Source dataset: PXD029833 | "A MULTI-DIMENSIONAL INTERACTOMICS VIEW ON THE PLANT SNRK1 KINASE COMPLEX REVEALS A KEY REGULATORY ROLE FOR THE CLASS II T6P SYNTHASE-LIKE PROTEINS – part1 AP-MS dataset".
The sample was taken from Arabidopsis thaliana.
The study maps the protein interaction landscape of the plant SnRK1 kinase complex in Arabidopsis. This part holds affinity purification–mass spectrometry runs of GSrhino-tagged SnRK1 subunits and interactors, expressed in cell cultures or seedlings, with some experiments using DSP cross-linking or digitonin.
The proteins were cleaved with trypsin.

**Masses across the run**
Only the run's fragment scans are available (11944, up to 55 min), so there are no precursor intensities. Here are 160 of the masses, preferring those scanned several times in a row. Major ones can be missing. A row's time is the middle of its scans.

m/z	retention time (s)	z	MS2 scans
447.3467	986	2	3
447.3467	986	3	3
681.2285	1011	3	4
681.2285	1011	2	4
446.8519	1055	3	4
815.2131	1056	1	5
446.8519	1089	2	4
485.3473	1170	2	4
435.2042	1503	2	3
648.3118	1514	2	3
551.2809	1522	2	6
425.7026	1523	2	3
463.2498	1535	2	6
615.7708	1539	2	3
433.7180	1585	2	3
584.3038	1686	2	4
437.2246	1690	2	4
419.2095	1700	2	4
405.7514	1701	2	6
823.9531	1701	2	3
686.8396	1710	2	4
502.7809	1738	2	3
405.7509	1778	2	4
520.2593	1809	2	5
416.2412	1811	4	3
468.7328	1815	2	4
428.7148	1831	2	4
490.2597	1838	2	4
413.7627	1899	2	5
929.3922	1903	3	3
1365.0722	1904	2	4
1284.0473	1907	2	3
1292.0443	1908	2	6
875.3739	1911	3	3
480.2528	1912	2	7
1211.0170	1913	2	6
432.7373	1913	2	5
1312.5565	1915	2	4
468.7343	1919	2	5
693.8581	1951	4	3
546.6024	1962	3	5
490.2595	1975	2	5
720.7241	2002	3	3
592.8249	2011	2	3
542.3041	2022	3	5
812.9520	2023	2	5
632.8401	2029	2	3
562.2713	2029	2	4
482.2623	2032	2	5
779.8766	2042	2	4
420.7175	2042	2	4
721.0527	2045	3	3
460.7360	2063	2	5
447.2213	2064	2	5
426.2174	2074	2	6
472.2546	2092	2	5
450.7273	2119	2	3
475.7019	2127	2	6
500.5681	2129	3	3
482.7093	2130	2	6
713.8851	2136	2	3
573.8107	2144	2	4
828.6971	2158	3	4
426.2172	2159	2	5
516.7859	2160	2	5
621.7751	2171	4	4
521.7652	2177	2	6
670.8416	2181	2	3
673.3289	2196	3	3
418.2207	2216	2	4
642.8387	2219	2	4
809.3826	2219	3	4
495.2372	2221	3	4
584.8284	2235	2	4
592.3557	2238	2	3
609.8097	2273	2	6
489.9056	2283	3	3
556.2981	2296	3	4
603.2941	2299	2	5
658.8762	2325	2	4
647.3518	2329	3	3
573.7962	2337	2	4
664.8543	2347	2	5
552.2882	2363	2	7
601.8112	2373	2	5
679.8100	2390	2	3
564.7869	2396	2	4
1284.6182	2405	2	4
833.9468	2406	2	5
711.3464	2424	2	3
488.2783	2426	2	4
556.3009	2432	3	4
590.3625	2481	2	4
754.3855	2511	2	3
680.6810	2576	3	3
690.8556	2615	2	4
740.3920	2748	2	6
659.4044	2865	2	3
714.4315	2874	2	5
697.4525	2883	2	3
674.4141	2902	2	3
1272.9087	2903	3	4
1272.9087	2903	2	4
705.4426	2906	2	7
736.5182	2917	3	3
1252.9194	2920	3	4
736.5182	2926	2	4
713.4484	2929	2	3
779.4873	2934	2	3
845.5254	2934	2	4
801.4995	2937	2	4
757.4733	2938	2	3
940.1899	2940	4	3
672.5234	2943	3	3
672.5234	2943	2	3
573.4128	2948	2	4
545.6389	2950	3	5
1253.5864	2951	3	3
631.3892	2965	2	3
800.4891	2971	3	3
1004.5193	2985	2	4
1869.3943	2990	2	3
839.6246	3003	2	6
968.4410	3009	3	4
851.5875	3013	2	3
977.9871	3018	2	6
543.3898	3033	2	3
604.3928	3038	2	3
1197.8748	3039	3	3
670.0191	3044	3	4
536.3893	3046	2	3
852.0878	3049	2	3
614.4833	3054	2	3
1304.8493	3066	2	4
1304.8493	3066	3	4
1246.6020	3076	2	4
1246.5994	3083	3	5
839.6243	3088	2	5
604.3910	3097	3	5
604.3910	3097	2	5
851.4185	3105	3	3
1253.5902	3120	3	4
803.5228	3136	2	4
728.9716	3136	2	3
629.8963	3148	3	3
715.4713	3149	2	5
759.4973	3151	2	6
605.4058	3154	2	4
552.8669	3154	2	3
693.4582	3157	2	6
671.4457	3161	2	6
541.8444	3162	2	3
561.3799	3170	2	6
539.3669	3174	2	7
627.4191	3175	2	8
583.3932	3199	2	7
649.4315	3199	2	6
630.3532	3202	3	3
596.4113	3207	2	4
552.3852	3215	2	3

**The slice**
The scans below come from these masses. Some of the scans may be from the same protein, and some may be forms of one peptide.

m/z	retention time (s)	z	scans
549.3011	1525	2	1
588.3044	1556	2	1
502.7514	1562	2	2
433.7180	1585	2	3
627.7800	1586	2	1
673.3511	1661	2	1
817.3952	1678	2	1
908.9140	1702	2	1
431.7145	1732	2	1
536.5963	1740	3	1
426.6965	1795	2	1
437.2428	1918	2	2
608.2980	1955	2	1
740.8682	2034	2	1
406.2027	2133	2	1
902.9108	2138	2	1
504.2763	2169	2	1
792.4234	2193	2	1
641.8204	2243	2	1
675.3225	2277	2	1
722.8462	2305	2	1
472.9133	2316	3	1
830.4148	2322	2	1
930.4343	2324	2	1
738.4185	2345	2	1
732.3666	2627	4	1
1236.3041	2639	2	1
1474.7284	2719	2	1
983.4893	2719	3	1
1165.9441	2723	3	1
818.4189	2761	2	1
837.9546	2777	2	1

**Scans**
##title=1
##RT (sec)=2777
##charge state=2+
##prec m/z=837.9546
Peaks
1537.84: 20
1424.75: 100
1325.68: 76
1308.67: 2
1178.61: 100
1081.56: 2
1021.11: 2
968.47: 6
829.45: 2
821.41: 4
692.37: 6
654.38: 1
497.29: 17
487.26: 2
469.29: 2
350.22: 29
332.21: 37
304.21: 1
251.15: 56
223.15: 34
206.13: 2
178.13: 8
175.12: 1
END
Interpretation: HLVFPIFEFLQER
Conf.: very strong, 99%
Marked peaks:
m/z 175.12: y1
m/z 223.15: a2
m/z 251.15: b2
m/z 332.21: b3-18
m/z 350.22: b3
m/z 469.29: a4
m/z 497.29: b4
m/z 692.37: y5
m/z 821.41: y6
m/z 1081.56: y8
m/z 1178.61: y9
m/z 1308.67: y10-17
m/z 1325.68: y10
m/z 1424.75: y11
m/z 1537.84: y12

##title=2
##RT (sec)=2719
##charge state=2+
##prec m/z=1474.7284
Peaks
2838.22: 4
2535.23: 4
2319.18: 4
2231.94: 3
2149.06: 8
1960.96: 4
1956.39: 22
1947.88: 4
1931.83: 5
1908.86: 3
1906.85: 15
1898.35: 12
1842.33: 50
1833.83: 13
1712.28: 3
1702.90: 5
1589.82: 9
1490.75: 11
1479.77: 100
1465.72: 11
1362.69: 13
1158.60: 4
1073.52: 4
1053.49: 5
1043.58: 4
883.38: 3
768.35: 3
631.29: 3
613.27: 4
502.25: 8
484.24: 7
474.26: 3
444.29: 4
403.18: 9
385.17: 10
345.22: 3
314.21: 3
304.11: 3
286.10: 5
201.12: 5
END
Interpretation: QWVDTGLSTEELVQGFDQETAAVVVAR
Conf.: strong, 90%
Marked peaks:
m/z 345.22: y3
m/z 444.29: y4
m/z 1043.58: y10
m/z 1158.60: y11
m/z 1362.69: y13
m/z 1465.72: parent-18^2
m/z 1490.75: y14
m/z 1589.82: y15
m/z 1702.90: y16
m/z 1960.96: y18
m/z 2149.06: y20
m/z 2319.18: y22
m/z 2535.23: y24

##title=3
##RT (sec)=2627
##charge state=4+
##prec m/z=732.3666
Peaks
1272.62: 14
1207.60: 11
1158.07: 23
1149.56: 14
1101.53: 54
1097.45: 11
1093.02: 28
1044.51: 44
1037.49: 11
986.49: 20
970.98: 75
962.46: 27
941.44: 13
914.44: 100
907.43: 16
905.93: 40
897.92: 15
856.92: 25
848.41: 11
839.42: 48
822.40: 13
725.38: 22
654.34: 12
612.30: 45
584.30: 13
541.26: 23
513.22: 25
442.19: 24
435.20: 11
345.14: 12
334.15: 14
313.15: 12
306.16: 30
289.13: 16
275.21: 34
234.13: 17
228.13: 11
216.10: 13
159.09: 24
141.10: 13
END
Interpretation: no peptide assigned

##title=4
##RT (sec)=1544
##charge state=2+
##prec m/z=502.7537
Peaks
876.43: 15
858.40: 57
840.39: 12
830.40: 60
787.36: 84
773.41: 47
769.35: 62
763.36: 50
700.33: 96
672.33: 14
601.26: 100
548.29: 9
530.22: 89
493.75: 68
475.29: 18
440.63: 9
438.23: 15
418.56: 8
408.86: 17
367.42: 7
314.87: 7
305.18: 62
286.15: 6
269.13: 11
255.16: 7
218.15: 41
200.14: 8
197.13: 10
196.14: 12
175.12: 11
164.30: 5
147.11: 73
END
Interpretation: EREDAVSAK
Conf.: very strong, 99%
Marked peaks:
m/z 147.11: y1
m/z 218.15: y2
m/z 269.13: b2-17
m/z 286.15: b2
m/z 305.18: y3
m/z 438.23: y8^2
m/z 475.29: y5
m/z 493.75: parent-18^2
m/z 530.22: b4
m/z 601.26: b5
m/z 672.33: a6
m/z 700.33: b6
m/z 769.35: b7-18
m/z 787.36: b7
m/z 830.40: a8
m/z 840.39: b8-18
m/z 858.40: b8

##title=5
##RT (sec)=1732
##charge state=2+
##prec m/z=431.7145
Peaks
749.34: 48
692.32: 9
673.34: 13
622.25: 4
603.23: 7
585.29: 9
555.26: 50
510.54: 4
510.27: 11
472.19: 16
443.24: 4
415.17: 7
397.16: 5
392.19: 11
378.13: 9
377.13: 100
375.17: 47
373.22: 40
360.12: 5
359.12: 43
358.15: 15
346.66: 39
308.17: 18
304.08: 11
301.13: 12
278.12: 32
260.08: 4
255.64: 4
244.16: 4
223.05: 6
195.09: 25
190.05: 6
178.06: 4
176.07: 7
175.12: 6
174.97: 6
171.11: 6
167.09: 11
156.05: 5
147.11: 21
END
Interpretation: IGHYNMK
Conf.: very strong, 98%
Marked peaks:
m/z 147.11: y1
m/z 171.11: b2
m/z 308.17: b3
m/z 346.66: y5^2
m/z 358.15: int. GHY
m/z 375.17: y6^2
m/z 392.19: y3
m/z 415.17: int. HYN
m/z 472.19: int. GHYN
m/z 555.26: y4
m/z 692.32: y5
m/z 749.34: y6

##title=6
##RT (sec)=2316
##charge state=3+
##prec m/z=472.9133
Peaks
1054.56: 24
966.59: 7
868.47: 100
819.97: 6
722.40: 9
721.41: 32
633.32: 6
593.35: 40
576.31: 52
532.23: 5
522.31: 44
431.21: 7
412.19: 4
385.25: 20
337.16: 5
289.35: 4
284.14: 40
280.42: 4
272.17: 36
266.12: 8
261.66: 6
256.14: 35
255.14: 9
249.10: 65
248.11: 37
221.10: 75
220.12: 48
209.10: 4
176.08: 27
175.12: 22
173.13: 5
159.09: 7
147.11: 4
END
Interpretation: QHPWFQAHLPR
Conf.: very strong, 99%
Marked peaks:
m/z 159.09: imm. W
m/z 175.12: y1
m/z 209.10: int. AH
m/z 248.11: b2-18
m/z 249.10: b2-17
m/z 255.14: y2-17
m/z 256.14: int. PW-28
m/z 261.66: y4^2
m/z 266.12: b2
m/z 272.17: y2
m/z 284.14: int. PW
m/z 337.16: int. QAH
m/z 385.25: y3
m/z 431.21: int. PWF
m/z 522.31: y4
m/z 576.31: y9^2
m/z 593.35: y5
m/z 721.41: y6
m/z 868.47: y7
m/z 1054.56: y8

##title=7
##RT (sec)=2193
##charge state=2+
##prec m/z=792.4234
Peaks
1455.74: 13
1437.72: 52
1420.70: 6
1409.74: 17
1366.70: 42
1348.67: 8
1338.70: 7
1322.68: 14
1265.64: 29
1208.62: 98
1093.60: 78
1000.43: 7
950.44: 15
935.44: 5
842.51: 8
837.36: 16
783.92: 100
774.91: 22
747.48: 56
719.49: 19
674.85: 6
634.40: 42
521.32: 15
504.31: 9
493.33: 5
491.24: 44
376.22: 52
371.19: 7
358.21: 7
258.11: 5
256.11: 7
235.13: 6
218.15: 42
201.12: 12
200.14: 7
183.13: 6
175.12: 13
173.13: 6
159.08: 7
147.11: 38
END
Interpretation: RGPPLIISGSDDGTAK
Conf.: very strong, 99%
Marked peaks:
m/z 147.11: y1
m/z 200.14: y2-18
m/z 201.12: y2-17
m/z 218.15: y2
m/z 358.21: y4-18
m/z 376.22: y4
m/z 491.24: y5
m/z 493.33: a5
m/z 521.32: b5
m/z 634.40: b6
m/z 674.85: b14-18^2
m/z 719.49: a7
m/z 747.48: b7
m/z 783.92: parent-17^2
m/z 837.36: y9
m/z 950.44: y10
m/z 1093.60: b11
m/z 1208.62: b12
m/z 1265.64: b13
m/z 1338.70: a14
m/z 1348.67: b14-18
m/z 1366.70: b14
m/z 1409.74: a15
m/z 1420.70: b15-17
m/z 1437.72: b15

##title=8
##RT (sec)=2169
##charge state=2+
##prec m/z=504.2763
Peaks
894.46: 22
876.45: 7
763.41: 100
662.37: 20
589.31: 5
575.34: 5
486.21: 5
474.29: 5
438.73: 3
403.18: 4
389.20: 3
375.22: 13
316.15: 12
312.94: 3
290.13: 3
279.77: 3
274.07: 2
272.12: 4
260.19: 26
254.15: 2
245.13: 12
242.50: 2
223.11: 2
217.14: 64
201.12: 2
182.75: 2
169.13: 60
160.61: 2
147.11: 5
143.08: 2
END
Interpretation: IMTSTVDIK
Conf.: very strong, 99%
Marked peaks:
m/z 147.11: y1
m/z 201.12: int. TV
m/z 217.14: a2
m/z 245.13: b2
m/z 260.19: y2
m/z 272.12: int. TST-18
m/z 290.13: int. TST
m/z 316.15: int. TVD
m/z 375.22: y3
m/z 389.20: int. TSTV
m/z 403.18: int. STVD
m/z 438.73: y8-18^2
m/z 474.29: y4
m/z 575.34: y5
m/z 662.37: y6
m/z 763.41: y7
m/z 876.45: y8-18
m/z 894.46: y8

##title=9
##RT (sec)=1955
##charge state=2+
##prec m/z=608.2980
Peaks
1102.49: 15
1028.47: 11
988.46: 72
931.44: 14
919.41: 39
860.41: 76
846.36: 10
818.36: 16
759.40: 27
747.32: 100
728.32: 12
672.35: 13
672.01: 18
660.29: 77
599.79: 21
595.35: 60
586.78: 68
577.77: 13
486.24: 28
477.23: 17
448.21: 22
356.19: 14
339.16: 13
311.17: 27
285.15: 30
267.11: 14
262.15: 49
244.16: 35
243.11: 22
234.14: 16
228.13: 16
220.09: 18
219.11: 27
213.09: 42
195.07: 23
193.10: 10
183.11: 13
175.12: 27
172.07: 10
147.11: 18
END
Interpretation: INGALSPDADSR
Conf.: strong, 90%
Marked peaks:
m/z 172.07: int. NG
m/z 175.12: y1
m/z 213.09: int. PD
m/z 228.13: b2
m/z 243.11: int. NGA
m/z 262.15: y2
m/z 285.15: b3
m/z 339.16: b4-17
m/z 356.19: b4
m/z 448.21: y4
m/z 599.79: parent-17^2
m/z 660.29: y6
m/z 747.32: y7
m/z 860.41: y8
m/z 931.44: y9
m/z 988.46: y10

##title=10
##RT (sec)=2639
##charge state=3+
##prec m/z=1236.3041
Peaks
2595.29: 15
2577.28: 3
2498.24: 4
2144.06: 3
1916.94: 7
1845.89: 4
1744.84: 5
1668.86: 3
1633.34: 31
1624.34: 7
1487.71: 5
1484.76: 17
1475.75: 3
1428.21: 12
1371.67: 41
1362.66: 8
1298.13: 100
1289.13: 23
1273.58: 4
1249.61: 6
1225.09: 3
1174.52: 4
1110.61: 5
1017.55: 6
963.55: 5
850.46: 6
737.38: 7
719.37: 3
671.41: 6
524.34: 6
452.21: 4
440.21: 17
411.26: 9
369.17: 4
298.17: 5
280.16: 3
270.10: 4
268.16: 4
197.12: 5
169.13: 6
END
Interpretation: not identified

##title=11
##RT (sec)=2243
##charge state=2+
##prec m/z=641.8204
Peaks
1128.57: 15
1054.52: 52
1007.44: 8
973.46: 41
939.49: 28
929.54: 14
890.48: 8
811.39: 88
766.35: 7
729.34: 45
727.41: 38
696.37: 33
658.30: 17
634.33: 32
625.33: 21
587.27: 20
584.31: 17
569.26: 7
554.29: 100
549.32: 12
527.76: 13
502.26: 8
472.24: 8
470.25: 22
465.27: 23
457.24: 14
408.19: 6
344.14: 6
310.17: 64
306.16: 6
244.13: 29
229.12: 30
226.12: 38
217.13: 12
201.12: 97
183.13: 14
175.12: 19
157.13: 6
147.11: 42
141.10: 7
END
Interpretation: DLDKDAAPFYK
Conf.: very strong, 99%
Marked peaks:
m/z 147.11: y1
m/z 201.12: a2
m/z 229.12: b2
m/z 244.13: int. DK
m/z 310.17: y2
m/z 344.14: b3
m/z 408.19: int. PFY
m/z 457.24: y3
m/z 470.25: y8^2
m/z 472.24: b4
m/z 527.76: y9^2
m/z 554.29: y4
m/z 569.26: b5-18
m/z 584.31: y10^2
m/z 587.27: b5
m/z 625.33: y5
m/z 658.30: b6
m/z 696.37: y6
m/z 729.34: b7
m/z 811.39: y7
m/z 939.49: y8
m/z 973.46: b9
m/z 1054.52: y9

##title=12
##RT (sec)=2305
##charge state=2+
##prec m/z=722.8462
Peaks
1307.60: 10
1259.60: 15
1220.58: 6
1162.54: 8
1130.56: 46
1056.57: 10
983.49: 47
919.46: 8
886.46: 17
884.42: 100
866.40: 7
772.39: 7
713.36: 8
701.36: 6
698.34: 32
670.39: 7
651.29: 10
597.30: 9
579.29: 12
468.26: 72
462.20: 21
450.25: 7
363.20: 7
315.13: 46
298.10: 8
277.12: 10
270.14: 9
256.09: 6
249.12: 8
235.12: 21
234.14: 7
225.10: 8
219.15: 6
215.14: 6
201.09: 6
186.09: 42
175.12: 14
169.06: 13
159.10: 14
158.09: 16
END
Interpretation: NAEFVWTEPHSK
Conf.: very strong, 99%
Marked peaks:
m/z 158.09: a2
m/z 169.06: b2-17
m/z 186.09: b2
m/z 201.09: int. AE
m/z 225.10: int. HS
m/z 234.14: y2
m/z 235.12: int. PH
m/z 249.12: int. EF-28
m/z 277.12: int. EF
m/z 298.10: b3-17
m/z 315.13: b3
m/z 450.25: y4-18
m/z 462.20: b4
m/z 468.26: y4
m/z 579.29: y5-18
m/z 597.30: y5
m/z 698.34: y6
m/z 866.40: y7-18
m/z 884.42: y7
m/z 983.49: y8
m/z 1130.56: y9
m/z 1259.60: y10

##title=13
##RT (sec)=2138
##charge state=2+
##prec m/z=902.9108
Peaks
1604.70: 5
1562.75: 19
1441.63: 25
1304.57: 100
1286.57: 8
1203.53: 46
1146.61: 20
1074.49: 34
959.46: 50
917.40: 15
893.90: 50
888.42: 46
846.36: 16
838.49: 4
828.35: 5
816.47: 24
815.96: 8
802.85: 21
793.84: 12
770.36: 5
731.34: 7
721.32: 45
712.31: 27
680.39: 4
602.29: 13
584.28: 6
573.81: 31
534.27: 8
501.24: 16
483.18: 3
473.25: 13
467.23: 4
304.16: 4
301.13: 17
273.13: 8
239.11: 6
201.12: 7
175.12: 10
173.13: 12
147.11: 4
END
Interpretation: SLYHTEDAPQEMVER
Conf.: very strong, 99%
Marked peaks:
m/z 173.13: a2
m/z 175.12: y1
m/z 201.12: b2
m/z 239.11: int. HT
m/z 273.13: int. YH-28
m/z 301.13: int. YH
m/z 304.16: y2
m/z 473.25: a4
m/z 483.18: int. HTED
m/z 501.24: b4
m/z 534.27: y4
m/z 584.28: b5-18
m/z 602.29: b5
m/z 712.31: y12-18^2
m/z 721.32: y12^2
m/z 731.34: b6
m/z 793.84: y13-18^2
m/z 802.85: y13^2
m/z 828.35: b7-18
m/z 846.36: b7
m/z 888.42: y7
m/z 893.90: parent-18^2
m/z 917.40: b8
m/z 959.46: y8
m/z 1074.49: y9
m/z 1203.53: y10
m/z 1286.57: y11-18
m/z 1304.57: y11
m/z 1441.63: y12
m/z 1604.70: y13

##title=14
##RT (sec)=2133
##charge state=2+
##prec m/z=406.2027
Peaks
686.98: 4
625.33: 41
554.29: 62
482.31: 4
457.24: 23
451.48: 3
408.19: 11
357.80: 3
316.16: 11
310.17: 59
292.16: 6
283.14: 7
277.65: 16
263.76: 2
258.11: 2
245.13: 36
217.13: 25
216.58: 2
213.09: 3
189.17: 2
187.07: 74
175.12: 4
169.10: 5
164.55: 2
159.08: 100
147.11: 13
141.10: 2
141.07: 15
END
Compared with scan 11, the neutral mass is about 471.24 Da lighter. Recurring here: scan 11's y1, y2, y3, y4 and y5. Shifted by that mass: scan 11's b6 to 187.07 (b2 here), b7 to 258.11 (b3 here).
Interpretation: DAAPFYK
Conf.: very strong, 99%
Marked peaks:
m/z 141.10: int. AP-28
m/z 147.11: y1
m/z 159.08: a2
m/z 169.10: int. AP
m/z 187.07: b2
m/z 217.13: int. PF-28
m/z 245.13: int. PF
m/z 258.11: b3
m/z 277.65: y4^2
m/z 292.16: y2-18
m/z 310.17: y2
m/z 316.16: int. APF
m/z 408.19: int. PFY
m/z 457.24: y3
m/z 554.29: y4
m/z 625.33: y5

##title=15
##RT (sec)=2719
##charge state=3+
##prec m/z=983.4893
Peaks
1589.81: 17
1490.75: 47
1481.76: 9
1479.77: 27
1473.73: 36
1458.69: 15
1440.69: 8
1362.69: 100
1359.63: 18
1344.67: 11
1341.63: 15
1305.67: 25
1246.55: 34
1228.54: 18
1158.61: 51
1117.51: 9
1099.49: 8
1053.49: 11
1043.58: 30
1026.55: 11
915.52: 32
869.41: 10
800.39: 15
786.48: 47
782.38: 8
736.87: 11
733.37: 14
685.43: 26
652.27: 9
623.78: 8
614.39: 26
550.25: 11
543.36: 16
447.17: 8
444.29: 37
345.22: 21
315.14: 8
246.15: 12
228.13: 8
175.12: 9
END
The same neutral mass as scan 2, at another charge and at about the same time. The peaks in common include scan 2's y3, y4, y10, y11, y13, y14 and y15.
Interpretation: QWVDTGLSTEELVQGFDQETAAVVVAR
Conf.: very strong, 99%
Marked peaks:
m/z 175.12: y1
m/z 228.13: int. VQ
m/z 246.15: y2
m/z 315.14: b2
m/z 345.22: y3
m/z 444.29: y4
m/z 447.17: int. STEE
m/z 543.36: y5
m/z 614.39: y6
m/z 685.43: y7
m/z 736.87: y14-18^2
m/z 782.38: b7-18
m/z 786.48: y8
m/z 800.39: b7
m/z 869.41: b8-18
m/z 915.52: y9
m/z 1026.55: y10-17
m/z 1043.58: y10
m/z 1099.49: b10-18
m/z 1117.51: b10
m/z 1158.61: y11
m/z 1228.54: b11-18
m/z 1246.55: b11
m/z 1305.67: y12
m/z 1341.63: b12-18
m/z 1344.67: y13-18
m/z 1359.63: b12
m/z 1362.69: y13
m/z 1440.69: b13-18
m/z 1458.69: b13
m/z 1473.73: y14-17
m/z 1490.75: y14
m/z 1589.81: y15

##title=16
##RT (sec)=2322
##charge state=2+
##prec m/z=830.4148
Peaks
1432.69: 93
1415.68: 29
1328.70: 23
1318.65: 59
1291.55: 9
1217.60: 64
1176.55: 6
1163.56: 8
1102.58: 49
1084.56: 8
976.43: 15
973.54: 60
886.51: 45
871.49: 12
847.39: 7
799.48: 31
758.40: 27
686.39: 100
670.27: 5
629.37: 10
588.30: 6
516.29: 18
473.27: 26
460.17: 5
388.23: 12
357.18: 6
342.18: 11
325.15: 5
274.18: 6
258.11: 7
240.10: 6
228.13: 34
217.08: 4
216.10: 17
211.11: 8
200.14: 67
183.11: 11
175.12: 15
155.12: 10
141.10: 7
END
Interpretation: NINTDESSIGLQNVR
Conf.: very strong, 99%
Marked peaks:
m/z 175.12: y1
m/z 200.14: a2
m/z 211.11: b2-17
m/z 216.10: int. NT
m/z 217.08: int. TD
m/z 228.13: b2
m/z 274.18: y2
m/z 325.15: b3-17
m/z 342.18: b3
m/z 388.23: y3
m/z 460.17: int. NTDE
m/z 516.29: y4
m/z 629.37: y5
m/z 670.27: b6-17
m/z 686.39: y6
m/z 799.48: y7
m/z 886.51: y8
m/z 973.54: y9
m/z 1084.56: y10-18
m/z 1102.58: y10
m/z 1217.60: y11
m/z 1318.65: y12
m/z 1415.68: y13-17
m/z 1432.69: y13

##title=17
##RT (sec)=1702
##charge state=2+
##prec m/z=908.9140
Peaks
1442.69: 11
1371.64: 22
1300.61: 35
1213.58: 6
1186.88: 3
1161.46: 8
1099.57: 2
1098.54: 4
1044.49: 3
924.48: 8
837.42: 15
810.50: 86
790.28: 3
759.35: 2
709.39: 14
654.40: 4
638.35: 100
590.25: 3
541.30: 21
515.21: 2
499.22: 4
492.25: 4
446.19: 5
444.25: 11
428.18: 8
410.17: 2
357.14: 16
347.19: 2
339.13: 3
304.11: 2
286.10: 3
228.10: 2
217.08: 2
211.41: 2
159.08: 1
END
Interpretation: ESSAAASDSSSQAPPPAEK
Conf.: very strong, 99%
Marked peaks:
m/z 159.08: int. SA
m/z 217.08: b2
m/z 286.10: b3-18
m/z 304.11: b3
m/z 347.19: y3
m/z 357.14: b4-18
m/z 428.18: b5-18
m/z 444.25: y4
m/z 446.19: b5
m/z 492.25: int. PPPAE
m/z 499.22: b6-18
m/z 541.30: y5
m/z 638.35: y6
m/z 709.39: y7
m/z 924.48: y9
m/z 1098.54: y11
m/z 1161.46: b13-18
m/z 1213.58: y12
m/z 1300.61: y13
m/z 1371.64: y14
m/z 1442.69: y15

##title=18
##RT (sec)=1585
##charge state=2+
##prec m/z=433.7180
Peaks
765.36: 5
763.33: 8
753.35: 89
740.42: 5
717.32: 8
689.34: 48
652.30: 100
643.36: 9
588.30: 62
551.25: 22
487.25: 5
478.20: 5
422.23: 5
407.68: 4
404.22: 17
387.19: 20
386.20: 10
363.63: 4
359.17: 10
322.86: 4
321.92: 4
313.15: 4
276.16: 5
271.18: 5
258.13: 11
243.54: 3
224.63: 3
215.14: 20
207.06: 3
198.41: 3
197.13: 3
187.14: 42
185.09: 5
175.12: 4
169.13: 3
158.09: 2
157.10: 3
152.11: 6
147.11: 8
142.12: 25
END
Interpretation: no reliable match

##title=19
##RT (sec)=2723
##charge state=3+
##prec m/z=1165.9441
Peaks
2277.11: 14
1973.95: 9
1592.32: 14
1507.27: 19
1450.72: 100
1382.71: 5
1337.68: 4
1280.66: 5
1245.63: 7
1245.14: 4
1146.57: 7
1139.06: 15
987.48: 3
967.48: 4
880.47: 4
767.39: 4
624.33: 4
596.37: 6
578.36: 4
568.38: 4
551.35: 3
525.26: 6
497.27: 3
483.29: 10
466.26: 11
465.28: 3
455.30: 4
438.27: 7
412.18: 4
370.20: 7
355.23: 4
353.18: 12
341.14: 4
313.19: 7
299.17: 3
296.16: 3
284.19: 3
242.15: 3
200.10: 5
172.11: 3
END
Interpretation: QAIGLLPENALVGFVSFGTQAHVHELGFSDLTK
Conf.: strong, 90%
Marked peaks:
m/z 172.11: a2
m/z 200.10: b2
m/z 242.15: int. AIG
m/z 284.19: int. IGL
m/z 296.16: b3-17
m/z 299.17: int. NAL
m/z 313.19: b3
m/z 341.14: int. PEN
m/z 353.18: b4-17
m/z 355.23: int. AIGL
m/z 370.20: b4
m/z 412.18: int. PENA
m/z 455.30: a5
m/z 465.28: b5-18
m/z 466.26: b5-17
m/z 483.29: b5
m/z 525.26: int. PENAL
m/z 568.38: a6
m/z 578.36: b6-18
m/z 596.37: b6
m/z 624.33: int. PENALV
m/z 767.39: y7
m/z 880.47: y8
m/z 987.48: y18^2
m/z 1139.06: y21^2
m/z 1146.57: y10
m/z 1245.14: y23^2
m/z 1245.63: y11
m/z 1280.66: y24^2
m/z 1337.68: y25^2
m/z 1382.71: y12
m/z 1450.72: y27^2
m/z 1507.27: y28^2
m/z 1592.32: y30^2
m/z 1973.95: y18
m/z 2277.11: y21

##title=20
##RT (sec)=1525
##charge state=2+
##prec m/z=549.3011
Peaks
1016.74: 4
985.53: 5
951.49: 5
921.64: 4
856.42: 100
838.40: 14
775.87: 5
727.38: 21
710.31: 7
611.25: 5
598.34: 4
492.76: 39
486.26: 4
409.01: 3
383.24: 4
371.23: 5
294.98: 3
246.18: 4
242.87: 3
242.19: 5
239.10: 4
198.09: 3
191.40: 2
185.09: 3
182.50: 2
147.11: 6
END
Interpretation: IKEEQSHVK
Conf.: very strong, 99%
Marked peaks:
m/z 147.11: y1
m/z 242.19: b2
m/z 246.18: y2
m/z 371.23: b3
m/z 383.24: y3
m/z 492.76: y8^2
m/z 598.34: y5
m/z 727.38: y6
m/z 838.40: y7-18
m/z 856.42: y7
m/z 951.49: b8

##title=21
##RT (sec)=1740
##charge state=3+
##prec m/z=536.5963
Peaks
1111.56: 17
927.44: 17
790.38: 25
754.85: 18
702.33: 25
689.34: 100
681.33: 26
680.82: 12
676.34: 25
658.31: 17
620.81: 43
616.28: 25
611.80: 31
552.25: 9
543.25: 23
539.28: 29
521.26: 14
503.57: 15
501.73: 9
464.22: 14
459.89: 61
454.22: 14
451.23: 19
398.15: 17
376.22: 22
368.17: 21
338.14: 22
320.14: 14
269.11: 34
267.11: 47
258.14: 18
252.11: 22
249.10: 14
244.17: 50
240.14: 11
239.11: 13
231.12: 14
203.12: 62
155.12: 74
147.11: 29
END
Interpretation: VMHEALHNHYTQK
Conf.: very strong, 99%
Marked peaks:
m/z 147.11: y1
m/z 203.12: a2
m/z 231.12: b2
m/z 239.11: int. HE-28
m/z 249.10: int. HE-18
m/z 252.11: int. HN
m/z 258.14: y2-17
m/z 267.11: int. HE
m/z 269.11: int. MH
m/z 320.14: int. HEA-18
m/z 338.14: int. HEA
m/z 368.17: b3
m/z 376.22: y3
m/z 398.15: int. MHE
m/z 451.23: int. HEAL
m/z 459.89: y11^3
m/z 464.22: y7^2
m/z 503.57: y12^3
m/z 539.28: y4
m/z 611.80: y10-18^2
m/z 620.81: y10^2
m/z 658.31: b11-18^2
m/z 676.34: y5
m/z 680.82: y11-17^2
m/z 681.33: b6
m/z 689.34: y11^2
m/z 754.85: y12^2
m/z 790.38: y6
m/z 927.44: y7
m/z 1111.56: y9

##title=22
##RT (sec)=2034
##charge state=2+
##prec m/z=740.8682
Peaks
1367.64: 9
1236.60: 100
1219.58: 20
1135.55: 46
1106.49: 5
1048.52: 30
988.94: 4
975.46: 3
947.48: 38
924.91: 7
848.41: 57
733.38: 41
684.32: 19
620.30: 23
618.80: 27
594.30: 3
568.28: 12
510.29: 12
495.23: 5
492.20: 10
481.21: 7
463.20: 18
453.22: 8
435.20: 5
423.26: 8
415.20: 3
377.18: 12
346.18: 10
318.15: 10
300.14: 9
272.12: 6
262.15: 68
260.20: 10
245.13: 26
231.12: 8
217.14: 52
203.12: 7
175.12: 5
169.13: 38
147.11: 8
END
Compared with scan 8, this peptide measures about 473.18 Da heavier. The peaks in common include that scan's b2. Shifted by that mass: scan 8's y1 to 620.30 (y5 here), y2 to 733.38 (y6 here), y3 to 848.41 (y7 here), y4 to 947.48 (y8 here), y5 to 1048.52 (y9 here).
Interpretation: IMTSTVDIKDDSR
Conf.: very strong, 99%
Marked peaks:
m/z 175.12: y1
m/z 217.14: a2
m/z 245.13: b2
m/z 262.15: y2
m/z 346.18: b3
m/z 377.18: y3
m/z 415.20: b4-18
m/z 492.20: y4
m/z 568.28: y10^2
m/z 618.80: y11^2
m/z 620.30: y5
m/z 684.32: y12^2
m/z 733.38: y6
m/z 848.41: y7
m/z 947.48: y8
m/z 1048.52: y9
m/z 1135.55: y10
m/z 1219.58: b11
m/z 1236.60: y11
m/z 1367.64: y12

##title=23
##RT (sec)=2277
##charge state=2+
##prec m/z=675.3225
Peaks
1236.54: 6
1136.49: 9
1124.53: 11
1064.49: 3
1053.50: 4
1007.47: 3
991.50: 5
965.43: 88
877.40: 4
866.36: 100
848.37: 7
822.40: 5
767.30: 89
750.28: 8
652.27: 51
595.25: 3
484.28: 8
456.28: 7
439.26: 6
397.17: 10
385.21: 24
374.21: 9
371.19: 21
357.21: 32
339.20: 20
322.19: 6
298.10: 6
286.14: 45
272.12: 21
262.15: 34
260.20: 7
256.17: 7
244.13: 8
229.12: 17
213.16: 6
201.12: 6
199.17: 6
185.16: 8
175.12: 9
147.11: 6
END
Interpretation: LDGVVVN[+0.9840]GSMDSR
Conf.: very strong, 99%
Marked peaks:
m/z 175.12: y1
m/z 201.12: a2
m/z 229.12: b2
m/z 256.17: int. GVV
m/z 262.15: y2
m/z 272.12: int. DGV
m/z 286.14: b3
m/z 357.21: a4
m/z 371.19: int. DGVV
m/z 385.21: b4
m/z 456.28: a5
m/z 484.28: b5
m/z 595.25: y5
m/z 652.27: y6
m/z 750.28: y7-17
m/z 767.30: y7
m/z 866.36: y8
m/z 965.43: y9
m/z 1236.54: y12

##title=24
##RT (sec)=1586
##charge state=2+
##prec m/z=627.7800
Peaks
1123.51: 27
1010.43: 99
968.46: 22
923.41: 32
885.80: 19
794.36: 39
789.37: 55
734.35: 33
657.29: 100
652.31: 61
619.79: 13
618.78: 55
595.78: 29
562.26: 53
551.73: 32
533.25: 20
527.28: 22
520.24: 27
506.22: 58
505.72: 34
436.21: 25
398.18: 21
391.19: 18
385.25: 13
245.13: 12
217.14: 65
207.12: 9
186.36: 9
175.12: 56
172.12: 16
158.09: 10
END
Interpretation: MLSEHHESER
Conf.: very strong, 99%
Marked peaks:
m/z 158.09: y1-17
m/z 175.12: y1
m/z 217.14: a2
m/z 245.13: b2
m/z 391.19: y3
m/z 505.72: y8^2
m/z 520.24: y4
m/z 562.26: y9^2
m/z 618.78: parent-18^2
m/z 657.29: y5
m/z 794.36: y6
m/z 923.41: y7
m/z 1010.43: y8
m/z 1123.51: y9

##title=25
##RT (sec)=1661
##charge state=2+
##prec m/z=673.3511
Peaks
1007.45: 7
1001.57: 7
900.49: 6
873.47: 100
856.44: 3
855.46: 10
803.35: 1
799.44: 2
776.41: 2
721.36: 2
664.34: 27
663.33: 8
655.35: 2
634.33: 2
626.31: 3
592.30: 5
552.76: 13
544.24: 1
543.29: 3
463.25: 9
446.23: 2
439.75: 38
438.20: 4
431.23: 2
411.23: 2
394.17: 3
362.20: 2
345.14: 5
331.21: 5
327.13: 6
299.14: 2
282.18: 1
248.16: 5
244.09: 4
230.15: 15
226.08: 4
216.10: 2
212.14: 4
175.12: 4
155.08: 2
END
Interpretation: ENTKPLAETNTK
Conf.: very strong, 99%
Marked peaks:
m/z 216.10: a2
m/z 226.08: b2-18
m/z 230.15: y2-18
m/z 244.09: b2
m/z 248.16: y2
m/z 282.18: int. PLA
m/z 327.13: b3-18
m/z 345.14: b3
m/z 362.20: y3
m/z 411.23: int. PLAE
m/z 446.23: y4-17
m/z 463.25: y4
m/z 543.29: y10-17^2
m/z 592.30: y5
m/z 626.31: int. PLAETN
m/z 663.33: y6
m/z 664.34: parent-18^2
m/z 776.41: y7
m/z 855.46: y8-18
m/z 856.44: y8-17
m/z 873.47: y8
m/z 1001.57: y9

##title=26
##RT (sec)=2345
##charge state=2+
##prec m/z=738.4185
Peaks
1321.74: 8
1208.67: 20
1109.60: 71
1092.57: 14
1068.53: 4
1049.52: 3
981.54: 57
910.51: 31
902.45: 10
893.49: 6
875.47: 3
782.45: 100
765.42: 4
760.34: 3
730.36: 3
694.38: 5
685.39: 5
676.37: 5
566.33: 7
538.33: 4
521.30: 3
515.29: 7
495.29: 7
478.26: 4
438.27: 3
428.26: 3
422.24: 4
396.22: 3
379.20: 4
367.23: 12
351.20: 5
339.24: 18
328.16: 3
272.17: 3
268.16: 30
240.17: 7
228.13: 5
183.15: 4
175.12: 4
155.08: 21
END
Interpretation: GPLVQAQPGLSGPVR
Conf.: very strong, 99%
Marked peaks:
m/z 155.08: b2
m/z 175.12: y1
m/z 228.13: int. VQ
m/z 240.17: a3
m/z 268.16: b3
m/z 328.16: int. QAQ
m/z 339.24: a4
m/z 367.23: b4
m/z 396.22: int. QPGL
m/z 428.26: y4
m/z 438.27: int. PLVQ
m/z 478.26: b5-17
m/z 495.29: b5
m/z 515.29: y5
m/z 538.33: a6
m/z 566.33: b6
m/z 676.37: b7-18
m/z 685.39: y7
m/z 694.38: b7
m/z 765.42: y8-17
m/z 782.45: y8
m/z 893.49: y9-17
m/z 910.51: y9
m/z 981.54: y10
m/z 1092.57: y11-17
m/z 1109.60: y11
m/z 1208.67: y12

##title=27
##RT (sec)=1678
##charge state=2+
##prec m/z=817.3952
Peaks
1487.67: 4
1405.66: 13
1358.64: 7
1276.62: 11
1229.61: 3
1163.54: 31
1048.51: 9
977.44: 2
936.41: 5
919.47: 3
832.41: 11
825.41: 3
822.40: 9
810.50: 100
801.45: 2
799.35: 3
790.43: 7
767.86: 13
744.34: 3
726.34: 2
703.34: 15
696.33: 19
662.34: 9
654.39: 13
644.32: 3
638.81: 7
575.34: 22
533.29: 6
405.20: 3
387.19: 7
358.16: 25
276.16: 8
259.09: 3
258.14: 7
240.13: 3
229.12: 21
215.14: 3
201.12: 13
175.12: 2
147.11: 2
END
Interpretation: VEEIDEEKEKEEK
Conf.: very strong, 99%
Marked peaks:
m/z 147.11: y1
m/z 201.12: a2
m/z 229.12: b2
m/z 258.14: y2-18
m/z 259.09: int. EE
m/z 276.16: y2
m/z 358.16: b3
m/z 387.19: y3-18
m/z 405.20: y3
m/z 533.29: y4
m/z 638.81: y10^2
m/z 644.32: y5-18
m/z 662.34: y5
m/z 703.34: y11^2
m/z 744.34: b12^2
m/z 767.86: y12^2
m/z 790.43: y6
m/z 919.47: y7
m/z 1048.51: y8
m/z 1163.54: y9
m/z 1229.61: b10
m/z 1276.62: y10
m/z 1358.64: b11
m/z 1405.66: y11
m/z 1487.67: b12

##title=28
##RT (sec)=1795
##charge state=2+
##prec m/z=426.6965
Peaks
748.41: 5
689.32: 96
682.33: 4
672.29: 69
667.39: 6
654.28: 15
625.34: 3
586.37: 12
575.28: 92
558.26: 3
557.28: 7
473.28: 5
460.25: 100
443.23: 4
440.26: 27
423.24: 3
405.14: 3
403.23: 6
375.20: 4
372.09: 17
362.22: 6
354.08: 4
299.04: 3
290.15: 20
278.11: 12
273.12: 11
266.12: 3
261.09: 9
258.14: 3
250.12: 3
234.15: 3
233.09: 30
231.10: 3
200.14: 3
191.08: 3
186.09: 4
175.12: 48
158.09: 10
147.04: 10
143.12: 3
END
Interpretation: YNDGLDR
Conf.: very strong, 99%
Marked peaks:
m/z 158.09: y1-17
m/z 175.12: y1
m/z 250.12: a2
m/z 261.09: b2-17
m/z 273.12: y2-17
m/z 278.11: b2
m/z 290.15: y2
m/z 403.23: y3
m/z 443.23: y4-17
m/z 460.25: y4
m/z 558.26: y5-17
m/z 575.28: y5
m/z 672.29: y6-17
m/z 689.32: y6

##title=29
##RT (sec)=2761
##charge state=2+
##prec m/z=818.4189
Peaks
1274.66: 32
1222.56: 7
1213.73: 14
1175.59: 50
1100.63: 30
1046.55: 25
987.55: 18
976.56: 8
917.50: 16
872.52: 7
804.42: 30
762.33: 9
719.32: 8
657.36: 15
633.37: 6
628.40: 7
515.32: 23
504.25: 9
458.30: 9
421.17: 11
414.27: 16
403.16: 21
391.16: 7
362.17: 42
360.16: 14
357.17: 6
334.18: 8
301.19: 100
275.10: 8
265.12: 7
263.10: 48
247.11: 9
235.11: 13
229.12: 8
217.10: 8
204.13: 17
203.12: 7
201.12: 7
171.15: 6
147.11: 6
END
Interpretation: FDVVEELFNELPGK
Conf.: very strong, 99%
Marked peaks:
m/z 147.11: y1
m/z 201.12: int. VE-28
m/z 204.13: y2
m/z 229.12: int. VE
m/z 235.11: a2
m/z 263.10: b2
m/z 301.19: y3
m/z 334.18: a3
m/z 357.17: int. NEL
m/z 362.17: b3
m/z 391.16: int. FNE
m/z 414.27: y4
m/z 504.25: int. ELFN
m/z 657.36: y6
m/z 719.32: b6
m/z 804.42: y7
m/z 917.50: y8
m/z 1046.55: y9
m/z 1175.59: y10
m/z 1222.56: b10
m/z 1274.66: y11
Probably co-isolated: EYQIIDMLIGPTLK (2+), giving b3 421.17, y4 458.30, y5 515.32, y6 628.40, y8 872.52, y9 987.55, y10 1100.63

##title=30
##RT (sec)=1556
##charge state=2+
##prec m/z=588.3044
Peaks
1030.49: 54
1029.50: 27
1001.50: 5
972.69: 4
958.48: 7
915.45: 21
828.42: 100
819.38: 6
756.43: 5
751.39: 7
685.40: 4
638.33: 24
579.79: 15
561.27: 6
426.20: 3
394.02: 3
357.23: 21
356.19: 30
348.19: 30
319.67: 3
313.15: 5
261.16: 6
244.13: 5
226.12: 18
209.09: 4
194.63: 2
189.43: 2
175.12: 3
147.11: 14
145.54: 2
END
Interpretation: not identified

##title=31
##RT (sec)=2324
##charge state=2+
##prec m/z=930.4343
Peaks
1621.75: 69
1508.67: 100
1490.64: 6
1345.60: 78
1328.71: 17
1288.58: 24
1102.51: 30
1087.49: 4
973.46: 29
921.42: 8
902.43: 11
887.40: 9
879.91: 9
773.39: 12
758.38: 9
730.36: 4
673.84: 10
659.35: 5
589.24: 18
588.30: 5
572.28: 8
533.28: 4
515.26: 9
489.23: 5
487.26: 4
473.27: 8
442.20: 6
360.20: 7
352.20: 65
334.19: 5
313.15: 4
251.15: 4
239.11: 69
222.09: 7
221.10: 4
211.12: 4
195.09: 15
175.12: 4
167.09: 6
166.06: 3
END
Interpretation: THLYGWEAENAVENAR
Conf.: very strong, 99%
Marked peaks:
m/z 175.12: y1
m/z 211.12: a2
m/z 221.10: b2-18
m/z 239.11: b2
m/z 251.15: int. HL
m/z 334.19: b3-18
m/z 352.20: b3
m/z 360.20: y3
m/z 487.26: a4
m/z 489.23: y4
m/z 515.26: b4
m/z 572.28: b5
m/z 588.30: y5
m/z 659.35: y6
m/z 773.39: y7
m/z 879.91: y15^2
m/z 887.40: b7
m/z 902.43: y8
m/z 921.42: parent-18^2
m/z 973.46: y9
m/z 1087.49: b9
m/z 1102.51: y10
m/z 1288.58: y11
m/z 1345.60: y12
m/z 1490.64: y13-18
m/z 1508.67: y13
m/z 1621.75: y14

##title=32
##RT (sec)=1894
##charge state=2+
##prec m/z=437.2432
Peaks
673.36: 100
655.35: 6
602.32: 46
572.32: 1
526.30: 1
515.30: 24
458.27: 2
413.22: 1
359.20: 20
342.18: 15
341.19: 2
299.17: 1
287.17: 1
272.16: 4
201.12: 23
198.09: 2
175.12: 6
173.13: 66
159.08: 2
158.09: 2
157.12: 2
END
Interpretation: no peptide assigned

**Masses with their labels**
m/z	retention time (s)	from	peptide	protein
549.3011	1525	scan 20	IKEEQSHVK	OTU5
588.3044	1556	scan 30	unassigned	-
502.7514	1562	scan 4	EREDAVSAK	FIPS5
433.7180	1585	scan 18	unassigned	-
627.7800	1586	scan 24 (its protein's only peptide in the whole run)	MLSEHHESER	KIN7O (rests on one peptide)
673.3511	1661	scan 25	ENTKPLAETNTK	F16G16.2
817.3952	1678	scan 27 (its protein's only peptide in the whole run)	VEEIDEEKEKEEK	HSP90-4 (rests on one peptide)
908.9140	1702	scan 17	ESSAAASDSSSQAPPPAEK	HSP90-6
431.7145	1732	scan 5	IGHYNMK	KIN10 (or a close relative)
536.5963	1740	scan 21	VMHEALHNHYTQK	-
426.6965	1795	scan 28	YNDGLDR	APS1 (or a close relative)
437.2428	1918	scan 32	unassigned	-
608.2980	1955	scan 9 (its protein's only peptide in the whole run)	INGALSPDADSR	RECA (rests on one peptide)
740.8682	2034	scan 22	IMTSTVDIKDDSR	IRP5
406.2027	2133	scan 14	DAAPFYK	SEC23B
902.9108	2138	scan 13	SLYHTEDAPQEMVER	TIF3E1
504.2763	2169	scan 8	IMTSTVDIK	IRP5
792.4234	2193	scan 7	RGPPLIISGSDDGTAK	At2g43770 (O22826)
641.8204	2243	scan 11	DLDKDAAPFYK	SEC23B
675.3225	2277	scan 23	LDGVVVN[+0.9840]GSMDSR	NIFS1
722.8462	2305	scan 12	NAEFVWTEPHSK	60S ribosomal export protein NMD3 (A0A7G2EB84)
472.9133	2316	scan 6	QHPWFQAHLPR	KIN10
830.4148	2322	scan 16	NINTDESSIGLQNVR	DCP5
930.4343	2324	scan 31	THLYGWEAENAVENAR	NIFS1
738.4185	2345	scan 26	GPLVQAQPGLSGPVR	Small nuclear ribonucleoprotein-associated protein (A0A384KCA8)
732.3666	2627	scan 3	unassigned	-
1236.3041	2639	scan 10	unassigned	-
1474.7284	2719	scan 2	QWVDTGLSTEELVQGFDQETAAVVVAR	SEC23B
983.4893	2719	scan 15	QWVDTGLSTEELVQGFDQETAAVVVAR	SEC23B
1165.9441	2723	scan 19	QAIGLLPENALVGFVSFGTQAHVHELGFSDLTK	SEC23B
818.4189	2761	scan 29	FDVVEELFNELPGK	At1g55890
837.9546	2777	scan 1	HLVFPIFEFLQER	TIF3E1

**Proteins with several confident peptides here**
- Scans 1 and 13: 2 peptides of Eukaryotic translation initiation factor 3 subunit E (TIF3E1, Q9C5Z3). These scans cover residues 21-33 and 64-78 of its 441 residues.
- Scans 2, 11, 14, 15 and 19: 4 peptides of Protein transport protein SEC23 B (SEC23B, Q8H0S3). These scans cover residues 166-198, 335-345 and 523-549 of its 783 residues.
- Scans 5 and 6: 2 peptides of SNF1-related protein kinase catalytic subunit alpha KIN10 (KIN10, Q38997). These scans cover residues 267-277 and 422-428 of its 512 residues. 1 of the peptides could also come from a close relative.
- Scans 8 and 22: 2 peptides of Alba DNA/RNA-binding protein (IRP5, Q9LP53). These scans cover residues 79-91 of its 130 residues.
- Scans 23 and 31: 2 peptides of Cysteine desulfurase, mitochondrial (NIFS1, O49543). These scans cover residues 88-103 and 333-345 of its 453 residues.